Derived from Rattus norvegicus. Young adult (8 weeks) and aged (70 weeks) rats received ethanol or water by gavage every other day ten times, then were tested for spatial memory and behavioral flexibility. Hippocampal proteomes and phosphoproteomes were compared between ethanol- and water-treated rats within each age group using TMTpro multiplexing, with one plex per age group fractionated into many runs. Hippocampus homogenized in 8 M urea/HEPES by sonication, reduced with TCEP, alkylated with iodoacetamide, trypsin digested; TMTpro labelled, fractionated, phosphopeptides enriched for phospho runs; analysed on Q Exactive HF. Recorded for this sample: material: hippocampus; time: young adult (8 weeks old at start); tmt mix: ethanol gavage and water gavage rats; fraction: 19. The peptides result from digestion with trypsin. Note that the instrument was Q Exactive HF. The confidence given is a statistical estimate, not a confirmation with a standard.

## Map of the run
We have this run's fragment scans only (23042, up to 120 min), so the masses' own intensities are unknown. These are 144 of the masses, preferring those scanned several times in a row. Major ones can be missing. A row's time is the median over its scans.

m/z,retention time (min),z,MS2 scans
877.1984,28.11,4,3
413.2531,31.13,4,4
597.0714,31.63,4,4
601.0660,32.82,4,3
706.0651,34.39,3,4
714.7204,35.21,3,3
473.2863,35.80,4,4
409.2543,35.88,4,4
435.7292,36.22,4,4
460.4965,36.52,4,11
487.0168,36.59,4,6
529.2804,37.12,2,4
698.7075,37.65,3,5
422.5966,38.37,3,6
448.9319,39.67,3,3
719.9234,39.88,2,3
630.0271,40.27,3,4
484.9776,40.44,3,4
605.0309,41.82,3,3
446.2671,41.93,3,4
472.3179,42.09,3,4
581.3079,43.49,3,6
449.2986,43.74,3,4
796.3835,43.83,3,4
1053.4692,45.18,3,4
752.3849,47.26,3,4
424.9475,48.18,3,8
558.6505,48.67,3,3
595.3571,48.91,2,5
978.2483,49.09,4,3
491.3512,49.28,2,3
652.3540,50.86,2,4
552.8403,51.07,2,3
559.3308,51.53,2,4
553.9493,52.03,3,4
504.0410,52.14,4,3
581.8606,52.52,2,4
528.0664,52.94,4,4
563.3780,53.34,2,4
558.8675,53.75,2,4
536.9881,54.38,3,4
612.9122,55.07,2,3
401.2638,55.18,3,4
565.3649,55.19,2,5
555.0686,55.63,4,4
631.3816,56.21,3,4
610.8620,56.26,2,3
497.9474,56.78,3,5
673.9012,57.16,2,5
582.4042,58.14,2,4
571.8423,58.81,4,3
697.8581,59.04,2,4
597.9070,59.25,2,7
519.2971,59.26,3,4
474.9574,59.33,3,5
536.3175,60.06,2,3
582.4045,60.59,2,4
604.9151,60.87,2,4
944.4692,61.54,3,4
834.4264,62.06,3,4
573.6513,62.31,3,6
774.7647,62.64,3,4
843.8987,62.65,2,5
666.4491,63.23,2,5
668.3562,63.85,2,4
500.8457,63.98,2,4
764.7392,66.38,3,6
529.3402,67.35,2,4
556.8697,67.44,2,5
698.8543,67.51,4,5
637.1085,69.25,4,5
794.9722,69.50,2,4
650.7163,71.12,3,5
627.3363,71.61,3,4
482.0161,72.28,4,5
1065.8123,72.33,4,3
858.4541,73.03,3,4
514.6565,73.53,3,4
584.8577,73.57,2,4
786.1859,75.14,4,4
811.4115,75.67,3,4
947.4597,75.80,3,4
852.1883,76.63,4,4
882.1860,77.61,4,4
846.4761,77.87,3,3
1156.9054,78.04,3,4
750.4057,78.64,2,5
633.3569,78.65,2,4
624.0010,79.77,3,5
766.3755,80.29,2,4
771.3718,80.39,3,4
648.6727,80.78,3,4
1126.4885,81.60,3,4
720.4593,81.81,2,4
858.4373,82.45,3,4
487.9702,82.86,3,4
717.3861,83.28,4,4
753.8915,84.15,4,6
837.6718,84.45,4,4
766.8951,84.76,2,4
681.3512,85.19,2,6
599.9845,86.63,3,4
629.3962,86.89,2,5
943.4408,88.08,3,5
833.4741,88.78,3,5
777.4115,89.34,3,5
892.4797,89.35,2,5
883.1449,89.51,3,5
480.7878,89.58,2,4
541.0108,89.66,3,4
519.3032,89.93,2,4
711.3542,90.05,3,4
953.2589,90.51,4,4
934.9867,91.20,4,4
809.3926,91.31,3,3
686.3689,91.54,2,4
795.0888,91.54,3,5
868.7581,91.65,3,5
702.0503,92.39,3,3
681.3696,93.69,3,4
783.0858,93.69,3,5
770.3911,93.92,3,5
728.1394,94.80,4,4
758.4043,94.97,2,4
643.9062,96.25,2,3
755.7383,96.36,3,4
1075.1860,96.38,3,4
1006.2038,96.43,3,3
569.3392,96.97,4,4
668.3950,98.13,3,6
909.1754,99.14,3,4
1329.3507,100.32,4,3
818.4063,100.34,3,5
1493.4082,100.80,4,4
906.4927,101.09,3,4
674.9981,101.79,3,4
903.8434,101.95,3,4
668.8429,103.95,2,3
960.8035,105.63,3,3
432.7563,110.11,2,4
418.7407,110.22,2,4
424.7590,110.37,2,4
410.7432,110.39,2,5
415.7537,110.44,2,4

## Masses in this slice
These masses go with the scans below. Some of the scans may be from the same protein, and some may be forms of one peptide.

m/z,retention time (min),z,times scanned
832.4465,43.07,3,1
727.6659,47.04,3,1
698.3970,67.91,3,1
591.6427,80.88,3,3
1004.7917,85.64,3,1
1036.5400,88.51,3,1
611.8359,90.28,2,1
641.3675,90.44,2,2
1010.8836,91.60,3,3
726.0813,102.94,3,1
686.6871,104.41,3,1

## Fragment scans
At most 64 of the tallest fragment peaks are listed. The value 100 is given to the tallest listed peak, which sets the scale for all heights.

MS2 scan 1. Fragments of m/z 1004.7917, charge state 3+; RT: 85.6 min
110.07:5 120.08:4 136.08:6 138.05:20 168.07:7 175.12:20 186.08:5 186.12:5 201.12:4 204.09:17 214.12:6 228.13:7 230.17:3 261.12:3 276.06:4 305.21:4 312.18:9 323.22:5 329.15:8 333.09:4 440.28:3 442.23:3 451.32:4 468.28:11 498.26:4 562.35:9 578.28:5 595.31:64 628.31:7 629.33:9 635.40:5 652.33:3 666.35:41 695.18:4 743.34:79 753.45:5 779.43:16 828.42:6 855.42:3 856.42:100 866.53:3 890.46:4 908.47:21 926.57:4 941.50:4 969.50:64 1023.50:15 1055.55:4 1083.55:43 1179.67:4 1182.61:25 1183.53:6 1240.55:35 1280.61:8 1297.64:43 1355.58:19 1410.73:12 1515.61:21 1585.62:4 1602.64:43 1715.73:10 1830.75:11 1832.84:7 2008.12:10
Peptide call: [+304.2071]-YC[+57.0215]DLLNVDISC[+57.0215]DGC[+57.0215]DEIAPWHR (prob. 99%)
From: Zinc finger ZZ-type and EF-hand domain containing 1 (Zzef1, D3ZG78)
Identified fragments:
imm(H)	110.07
imm(Y)	136.08
y1	175.12
internal NV-CO	186.12
internal IS	201.12
internal NV	214.12
internal LN	228.13
internal C[+57.0215]D	276.06
whole tag	305.21
y2	312.18
internal NVD	329.15
internal C[+57.0215]DG	333.09
a1	440.28
internal LNVD	442.23
b1	468.28
y3	498.26
y4-NH3	578.28
y4	595.31
b2	628.31
y5	666.35
b3	743.34
y6	779.43
a4	828.42
b4	856.42
y7-H2O	890.46
y7	908.47
a5	941.50
b5	969.50
y8	1023.50
a6	1055.55
b6	1083.55
b7	1182.61
y9	1183.53
y10	1240.55
b8-NH3	1280.61
b8	1297.64
y11	1355.58
b9	1410.73
y12	1515.61
y13-NH3	1585.62
y13	1602.64
y14	1715.73
y15	1830.75

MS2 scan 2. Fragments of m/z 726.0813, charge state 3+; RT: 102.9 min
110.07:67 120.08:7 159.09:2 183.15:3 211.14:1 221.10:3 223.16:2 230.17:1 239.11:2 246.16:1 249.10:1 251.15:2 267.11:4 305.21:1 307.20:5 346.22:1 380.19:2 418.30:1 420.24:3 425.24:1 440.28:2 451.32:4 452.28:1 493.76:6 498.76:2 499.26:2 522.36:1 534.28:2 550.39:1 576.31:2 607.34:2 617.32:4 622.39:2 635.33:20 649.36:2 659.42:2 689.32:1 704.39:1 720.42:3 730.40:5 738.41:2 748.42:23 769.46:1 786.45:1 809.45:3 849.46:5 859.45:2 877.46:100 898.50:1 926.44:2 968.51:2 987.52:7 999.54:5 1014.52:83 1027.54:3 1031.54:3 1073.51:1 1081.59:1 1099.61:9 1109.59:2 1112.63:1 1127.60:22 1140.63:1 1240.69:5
Peptide call: [+304.2071]-FGLFEELWTAQVK[+304.2071] (prob. 90%)
From: Threonine--tRNA ligase, mitochondrial (Tars2, Q68FW7)
Identified fragments:
imm(F)	120.08
imm(W)	159.09
whole tag	305.21
y1	451.32
b1	452.28
y2	550.39
b3	622.39
y9^2+	704.39
b4	769.46
b5	898.50
a6	999.54
b6	1027.54
a7	1112.63
b7	1140.63

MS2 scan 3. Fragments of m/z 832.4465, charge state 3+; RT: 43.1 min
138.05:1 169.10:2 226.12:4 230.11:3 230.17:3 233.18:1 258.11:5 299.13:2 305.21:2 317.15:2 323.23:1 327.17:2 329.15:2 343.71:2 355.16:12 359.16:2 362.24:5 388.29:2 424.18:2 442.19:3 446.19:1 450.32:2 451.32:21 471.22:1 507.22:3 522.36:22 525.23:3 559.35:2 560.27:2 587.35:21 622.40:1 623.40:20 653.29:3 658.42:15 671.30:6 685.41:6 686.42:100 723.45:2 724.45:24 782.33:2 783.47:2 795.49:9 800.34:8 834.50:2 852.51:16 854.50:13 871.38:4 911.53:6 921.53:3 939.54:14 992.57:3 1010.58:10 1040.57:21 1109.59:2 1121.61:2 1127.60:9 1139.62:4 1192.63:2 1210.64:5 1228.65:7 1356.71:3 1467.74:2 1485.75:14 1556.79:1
Peptide call: [+304.2071]-GPQVPAGESTQEASGATTAK[+304.2071] (prob. 99%)
From: ATP-binding cassette sub-family D member 1 (Abcd1, D3ZHR2)
Identified fragments:
internal PA	169.10
internal PQ	226.12
internal TQ	230.11
internal QE	258.11
internal STQ-H2O	299.13
whole tag	305.21
internal STQ	317.15
internal QEA	329.15
internal PAGE	355.16
internal TQE	359.16
b1	362.24
internal PAGES	442.19
internal ESTQ	446.19
y1	451.32
y2	522.36
a3	559.35
b3	587.35
y3	623.40
a4	658.42
b4	686.42
y4	724.45
b5	783.47
y5	795.49
y6-H2O	834.50
y6	852.51
b6	854.50
b7	911.53
y7-H2O	921.53
y7	939.54
y8-H2O	992.57
y8	1010.58
b8	1040.57
b9-H2O	1109.59
y9-H2O	1121.61
b9	1127.60
y9	1139.62
b10-H2O	1210.64
b10	1228.65
b11	1356.71
b12-H2O	1467.74
b12	1485.75
b13	1556.79

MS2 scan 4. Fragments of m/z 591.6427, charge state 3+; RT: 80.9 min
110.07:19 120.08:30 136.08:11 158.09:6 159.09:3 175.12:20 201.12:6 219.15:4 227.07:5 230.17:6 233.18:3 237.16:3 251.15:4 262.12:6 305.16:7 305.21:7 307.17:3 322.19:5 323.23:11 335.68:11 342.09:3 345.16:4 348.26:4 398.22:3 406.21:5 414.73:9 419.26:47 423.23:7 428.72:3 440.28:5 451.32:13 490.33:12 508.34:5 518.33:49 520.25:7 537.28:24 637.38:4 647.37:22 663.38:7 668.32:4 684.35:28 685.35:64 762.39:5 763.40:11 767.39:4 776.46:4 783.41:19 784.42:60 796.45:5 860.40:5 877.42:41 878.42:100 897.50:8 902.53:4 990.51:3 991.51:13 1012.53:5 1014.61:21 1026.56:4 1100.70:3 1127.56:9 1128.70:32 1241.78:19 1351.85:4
Peptide call: [+304.2071]-NVEDDIVFNTFR (prob. 99%)
From: Pro-MCH (Pmch, P14200)
Identified fragments:
imm(F)	120.08
y1-NH3	158.09
y1	175.12
y2-NH3	305.16
whole tag	305.21
y2	322.19
y3-NH3	406.21
b1	419.26
y3	423.23
a2	490.33
b2	518.33
y4-NH3	520.25
y4	537.28
b3	647.37
y5	684.35
b4	762.39
y6	783.41
b5	877.42
b6	990.51

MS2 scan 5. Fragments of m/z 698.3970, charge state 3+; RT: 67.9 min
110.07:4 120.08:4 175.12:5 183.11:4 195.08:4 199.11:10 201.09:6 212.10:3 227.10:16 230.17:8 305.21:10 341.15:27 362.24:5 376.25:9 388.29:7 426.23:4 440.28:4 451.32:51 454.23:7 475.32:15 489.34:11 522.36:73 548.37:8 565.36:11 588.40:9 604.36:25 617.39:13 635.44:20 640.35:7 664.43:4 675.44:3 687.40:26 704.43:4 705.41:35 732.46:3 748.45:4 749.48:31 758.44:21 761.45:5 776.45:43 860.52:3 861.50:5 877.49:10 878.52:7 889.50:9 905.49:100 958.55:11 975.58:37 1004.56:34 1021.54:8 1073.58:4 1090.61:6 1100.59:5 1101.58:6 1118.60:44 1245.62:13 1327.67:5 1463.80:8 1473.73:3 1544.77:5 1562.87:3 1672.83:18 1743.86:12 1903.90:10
Peptide call: [+304.2071]-GLETAEVNPENLAK[+304.2071] (prob. 99%)
From: Zinc finger ZZ-type and EF-hand domain containing 1 (Zzef1, D3ZG78)
Identified fragments:
internal PE-CO	199.11
internal AE	201.09
internal NP	212.10
internal PE	227.10
whole tag	305.21
internal NPE	341.15
b1	362.24
y1	451.32
internal PENL	454.23
b2	475.32
y2	522.36
b3	604.36
y3	635.44
b4-H2O	687.40
b4	705.41
y4-NH3	732.46
a5	748.45
y4	749.48
b5-H2O	758.44
b5	776.45
y5-H2O	860.52
y5-NH3	861.50
a6	877.49
y5	878.52
b6	905.49
y6-NH3	958.55
y6	975.58
b7	1004.56
a8	1090.61
b8-H2O	1100.59
b8-NH3	1101.58
b8	1118.60
b10-NH3	1327.67
Probably co-isolated: [+304.2071]-ALQSGQC[+57.0215]AGAALDVFTEEPPRDR (4+), giving y1 175.12, b2 489.34, b3 617.39, y5 640.35, b4 704.43, b5 761.45, y10 1245.62, y12 1473.73, y13 1544.77, y15 1672.83, y16 1743.86, y17 1903.90

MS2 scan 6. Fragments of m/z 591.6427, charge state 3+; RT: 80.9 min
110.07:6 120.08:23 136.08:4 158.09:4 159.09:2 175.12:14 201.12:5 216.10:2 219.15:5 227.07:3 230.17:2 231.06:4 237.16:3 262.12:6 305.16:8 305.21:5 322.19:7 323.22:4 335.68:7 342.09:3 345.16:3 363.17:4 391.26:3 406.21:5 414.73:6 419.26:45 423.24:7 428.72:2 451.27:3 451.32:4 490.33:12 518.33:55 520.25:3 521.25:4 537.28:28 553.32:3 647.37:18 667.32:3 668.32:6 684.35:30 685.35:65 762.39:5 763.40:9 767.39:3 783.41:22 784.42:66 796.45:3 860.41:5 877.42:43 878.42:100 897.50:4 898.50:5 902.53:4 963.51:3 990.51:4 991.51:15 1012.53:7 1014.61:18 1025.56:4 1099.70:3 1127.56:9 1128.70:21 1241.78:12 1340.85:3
Same precursor as scan 4 and at about the same time. Shared peaks include scan 4's b5, b6, y1, y2, y3, y4, y5 and y6.
Peptide call: [+304.2071]-NVEDDIVFNTFR (prob. 99%)
From: Pro-MCH (Pmch, P14200)
Identified fragments:
imm(F)	120.08
y1-NH3	158.09
y1	175.12
internal NT	216.10
internal DD	231.06
internal FN	262.12
y2-NH3	305.16
whole tag	305.21
y2	322.19
internal FNT-H2O	345.16
internal FNT	363.17
a1	391.26
y3-NH3	406.21
b1	419.26
y3	423.24
a2	490.33
b2	518.33
y4-NH3	520.25
y4	537.28
b3	647.37
y5-NH3	667.32
y5	684.35
b4	762.39
y6	783.41
b5	877.42
b6	990.51

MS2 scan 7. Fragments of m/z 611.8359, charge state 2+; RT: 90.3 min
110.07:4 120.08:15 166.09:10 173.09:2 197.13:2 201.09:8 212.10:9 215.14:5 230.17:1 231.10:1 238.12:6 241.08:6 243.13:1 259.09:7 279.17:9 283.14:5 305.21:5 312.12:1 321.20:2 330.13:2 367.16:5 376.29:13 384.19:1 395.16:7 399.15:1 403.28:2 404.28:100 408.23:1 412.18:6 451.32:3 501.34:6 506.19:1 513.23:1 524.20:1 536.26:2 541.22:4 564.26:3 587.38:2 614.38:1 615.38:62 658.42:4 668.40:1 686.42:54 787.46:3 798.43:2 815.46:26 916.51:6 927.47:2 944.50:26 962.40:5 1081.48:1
Peptide call: [+304.2071]-VPNAEELF (prob. 99%)
From: Threonine--tRNA ligase, mitochondrial (Tars2, Q68FW7)
Identified fragments:
imm(F)	120.08
y1	166.09
internal AE-CO	173.09
internal AE	201.09
internal PN	212.10
internal EL-CO	215.14
internal EE-CO	231.10
internal EE-H2O	241.08
internal EL	243.13
internal EE	259.09
y2	279.17
internal PNA	283.14
whole tag	305.21
internal AEE-H2O	312.12
internal AEE	330.13
a1	376.29
b1	404.28
internal PNAE	412.18
b2	501.34
internal PNAEE	541.22
a3	587.38
b3	615.38
a4	658.42
b4-H2O	668.40
b4	686.42
a5	787.46
b5-NH3	798.43
b5	815.46
a6	916.51
b6-NH3	927.47
b6	944.50

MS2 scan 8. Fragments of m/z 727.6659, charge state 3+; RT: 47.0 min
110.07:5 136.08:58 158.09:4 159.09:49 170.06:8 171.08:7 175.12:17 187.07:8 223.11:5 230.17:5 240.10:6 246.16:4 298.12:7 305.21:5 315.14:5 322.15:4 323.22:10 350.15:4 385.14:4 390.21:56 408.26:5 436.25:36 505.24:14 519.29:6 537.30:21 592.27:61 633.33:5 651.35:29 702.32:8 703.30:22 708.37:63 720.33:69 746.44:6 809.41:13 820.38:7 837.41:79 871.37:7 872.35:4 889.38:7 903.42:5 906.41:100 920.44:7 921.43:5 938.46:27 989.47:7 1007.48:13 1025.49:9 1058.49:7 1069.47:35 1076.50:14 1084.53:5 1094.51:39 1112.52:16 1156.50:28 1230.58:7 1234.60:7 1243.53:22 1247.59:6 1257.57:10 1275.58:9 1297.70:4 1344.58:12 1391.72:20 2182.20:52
Peptide call: [+304.2071]-MTNGETSSYWQSDGSAR (prob. 99%)
From: Zinc finger ZZ-type and EF-hand domain containing 1 (Zzef1, D3ZG78)
Identified fragments:
imm(Y)	136.08
y1-NH3	158.09
imm(W)	159.09
y1	175.12
internal GE	187.07
y2	246.16
whole tag	305.21
internal WQ	315.14
internal YW-CO	322.15
internal YW	350.15
y4	390.21
a1	408.26
b1	436.25
y5	505.24
b2-H2O	519.29
b2	537.30
y6	592.27
b3-H2O	633.33
b3	651.35
y7-H2O	702.32
y7-NH3	703.30
b4	708.37
y7	720.33
a5	809.41
b5-NH3	820.38
b5	837.41
y8-NH3	889.38
y8	906.41
b6-H2O	920.44
b6-NH3	921.43
b6	938.46
b7-H2O	1007.48
b7	1025.49
y9	1069.47
a8	1084.53
b8-H2O	1094.51
b8	1112.52
y10	1156.50
y11	1243.53
a9	1247.59
b9-H2O	1257.57
b9	1275.58
y12	1344.58

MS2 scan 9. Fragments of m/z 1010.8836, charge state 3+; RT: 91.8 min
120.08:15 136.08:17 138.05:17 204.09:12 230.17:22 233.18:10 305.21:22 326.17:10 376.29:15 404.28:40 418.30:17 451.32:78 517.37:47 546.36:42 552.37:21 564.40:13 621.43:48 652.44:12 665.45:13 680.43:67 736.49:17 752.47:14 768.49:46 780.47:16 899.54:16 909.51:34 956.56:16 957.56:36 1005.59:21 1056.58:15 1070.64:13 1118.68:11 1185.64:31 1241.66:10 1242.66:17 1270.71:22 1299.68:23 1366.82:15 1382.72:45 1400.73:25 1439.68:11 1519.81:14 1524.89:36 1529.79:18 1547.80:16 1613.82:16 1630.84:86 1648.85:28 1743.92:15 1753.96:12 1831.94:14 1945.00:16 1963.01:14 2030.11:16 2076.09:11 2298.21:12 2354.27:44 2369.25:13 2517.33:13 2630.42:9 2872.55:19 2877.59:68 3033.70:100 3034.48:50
Peptide call: [+304.2071]-LQPHEFQGGTFTISNLGMFGIK[+304.2071] (prob. 99%)
From: Dihydrolipoyllysine-residue acetyltransferase component of pyruvate dehydrogenase complex, mitochondrial (Dlat, P08461)
Identified fragments:
imm(F)	120.08
whole tag	305.21
b1	418.30
y1	451.32
b2	546.36
y2	564.40
y3	621.43
a4	752.47
y4	768.49
b4	780.47
y5	899.54
b5	909.51
y6	956.56
b6	1056.58
b8	1241.66
y9	1270.71

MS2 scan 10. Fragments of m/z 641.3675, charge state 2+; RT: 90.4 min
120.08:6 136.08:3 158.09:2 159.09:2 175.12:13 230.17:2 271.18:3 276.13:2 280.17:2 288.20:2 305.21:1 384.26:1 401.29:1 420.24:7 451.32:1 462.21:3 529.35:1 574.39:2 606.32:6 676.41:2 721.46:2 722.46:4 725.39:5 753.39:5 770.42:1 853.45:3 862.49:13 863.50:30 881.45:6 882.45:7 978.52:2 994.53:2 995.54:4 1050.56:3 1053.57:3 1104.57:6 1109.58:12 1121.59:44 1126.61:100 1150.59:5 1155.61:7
Peptide call: [+304.2071]-DWFQLLR (prob. 99%)
From: SPARC/osteonectin, cwcv and kazal like domains proteoglycan 2 (Spock2, A0ABK0M3A9)
Identified fragments:
imm(F)	120.08
y1-NH3	158.09
imm(W)	159.09
y1	175.12
y2-NH3	271.18
y2	288.20
whole tag	305.21
y3-NH3	384.26
y3	401.29
b1	420.24
internal WFQ	462.21
y4	529.35
b2	606.32
y5	676.41
a3	725.39
b3	753.39
a4	853.45
y6	862.49
b4	881.45
b5	994.53

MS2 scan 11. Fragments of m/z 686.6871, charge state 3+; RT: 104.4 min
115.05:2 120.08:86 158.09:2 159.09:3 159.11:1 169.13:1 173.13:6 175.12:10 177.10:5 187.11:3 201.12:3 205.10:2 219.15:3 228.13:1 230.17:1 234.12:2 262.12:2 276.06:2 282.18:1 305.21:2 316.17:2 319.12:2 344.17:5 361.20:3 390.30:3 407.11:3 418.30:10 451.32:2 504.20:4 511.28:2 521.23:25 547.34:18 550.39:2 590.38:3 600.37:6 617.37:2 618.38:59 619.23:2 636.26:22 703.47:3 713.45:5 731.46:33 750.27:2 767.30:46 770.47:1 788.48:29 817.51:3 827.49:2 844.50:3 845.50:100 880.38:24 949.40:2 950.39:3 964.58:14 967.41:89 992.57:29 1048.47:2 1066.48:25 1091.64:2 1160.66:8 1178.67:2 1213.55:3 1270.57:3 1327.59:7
Peptide call: [+304.2071]-IEALGGFVSLMDC[+57.0215]WR (prob. 99%)
From: Protein phosphatase 1F (Ppm1f, Q9WVR7)
Identified fragments:
internal GG	115.05
imm(F)	120.08
y1-NH3	158.09
imm(W)	159.09
internal VS-CO	159.11
internal SL-CO	173.13
y1	175.12
internal GF-CO	177.10
internal VS	187.11
internal SL	201.12
internal GF	205.10
internal LGG	228.13
internal GGF	262.12
internal DC[+57.0215]	276.06
whole tag	305.21
y2-NH3	344.17
y2	361.20
a1	390.30
internal MDC[+57.0215]	407.11
b1	418.30
y3-NH3	504.20
y3	521.23
b2	547.34
a3	590.38
b3-H2O	600.37
b3	618.38
y4-NH3	619.23
y4	636.26
a4	703.47
b4-H2O	713.45
b4	731.46
y5-NH3	750.27
y5	767.30
b5-H2O	770.47
b5	788.48
a6	817.51
b6-H2O	827.49
b6	845.50
y6	880.38
y7-H2O	949.40
y7-NH3	950.39
a7	964.58
y7	967.41
b7	992.57
y8-H2O	1048.47
y8	1066.48
b8	1091.64
b9-H2O	1160.66
b9	1178.67
y9	1213.55
y10	1270.57
y11	1327.59

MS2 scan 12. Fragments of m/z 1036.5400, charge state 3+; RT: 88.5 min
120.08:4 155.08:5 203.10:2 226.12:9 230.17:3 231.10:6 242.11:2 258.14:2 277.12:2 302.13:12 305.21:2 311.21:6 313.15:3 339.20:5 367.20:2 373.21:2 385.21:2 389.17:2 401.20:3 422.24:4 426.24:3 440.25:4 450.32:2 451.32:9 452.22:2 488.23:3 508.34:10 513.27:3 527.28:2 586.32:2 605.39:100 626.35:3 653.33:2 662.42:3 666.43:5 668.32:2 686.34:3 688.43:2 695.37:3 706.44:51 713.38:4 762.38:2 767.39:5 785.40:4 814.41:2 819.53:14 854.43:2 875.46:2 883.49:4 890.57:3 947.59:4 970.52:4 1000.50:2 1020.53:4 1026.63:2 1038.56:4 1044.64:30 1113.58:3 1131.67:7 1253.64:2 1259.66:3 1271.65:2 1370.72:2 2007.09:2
Peptide call: TEAVSPTVSQLSAVFENSESPGAITPGK[+304.2071] (prob. 99%)
From: Neurabin-1 (Ppp1r9a, O35867)
Identified fragments:
imm(F)	120.08
internal PG	155.08
a2	203.10
internal PGA	226.12
b2	231.10
internal SPG	242.11
internal AVS	258.14
internal FE	277.12
b3	302.13
whole tag	305.21
internal SPGA	313.15
internal PGAI	339.20
a4	373.21
internal VSPT	385.21
b4	401.20
internal PGAIT	440.25
y1	451.32
b5	488.23
y2	508.34
internal PTVSQ	513.27
y3	605.39
internal PTVSQL	626.35
b7-H2O	668.32
b7	686.34
y4-H2O	688.43
y4	706.44
b8-H2O	767.39
b8	785.40
y5	819.53
b9-H2O	854.43
y6	890.57
y7	947.59
b10	1000.50
y8-H2O	1026.63
y8	1044.64
b11	1113.58
y9	1131.67
b13-H2O	1253.64
b13	1271.65
b14	1370.72

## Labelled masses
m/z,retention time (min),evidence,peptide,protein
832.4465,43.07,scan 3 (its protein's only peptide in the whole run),[+304.2071]-GPQVPAGESTQEASGATTAK[+304.2071],Abcd1 (rests on one peptide)
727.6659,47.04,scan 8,[+304.2071]-MTNGETSSYWQSDGSAR,Zzef1
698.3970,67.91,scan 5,[+304.2071]-GLETAEVNPENLAK[+304.2071],Zzef1
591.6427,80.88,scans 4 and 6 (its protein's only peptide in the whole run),[+304.2071]-NVEDDIVFNTFR,Pmch (rests on one peptide)
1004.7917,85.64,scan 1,[+304.2071]-YC[+57.0215]DLLNVDISC[+57.0215]DGC[+57.0215]DEIAPWHR,Zzef1
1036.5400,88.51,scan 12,TEAVSPTVSQLSAVFENSESPGAITPGK[+304.2071],Ppp1r9a
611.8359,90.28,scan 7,[+304.2071]-VPNAEELF,Tars2
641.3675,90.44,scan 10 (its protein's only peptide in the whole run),[+304.2071]-DWFQLLR,Spock2 (rests on one peptide)
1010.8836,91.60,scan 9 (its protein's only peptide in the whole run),[+304.2071]-LQPHEFQGGTFTISNLGMFGIK[+304.2071],Dlat (rests on one peptide)
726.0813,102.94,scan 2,[+304.2071]-FGLFEELWTAQVK[+304.2071],Tars2
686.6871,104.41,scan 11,[+304.2071]-IEALGGFVSLMDC[+57.0215]WR,Ppm1f

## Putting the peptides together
- Scans 1, 5 and 8: 3 peptides of Zinc finger ZZ-type and EF-hand domain containing 1 (Zzef1, D3ZG78). These scans cover residues 268-284, 1405-1418 and 1771-1792 of its 2965 residues.
- Scans 2 and 7: 2 peptides of Threonine--tRNA ligase, mitochondrial (Tars2, Q68FW7). These scans cover residues 41-53 and 716-723 of its 723 residues.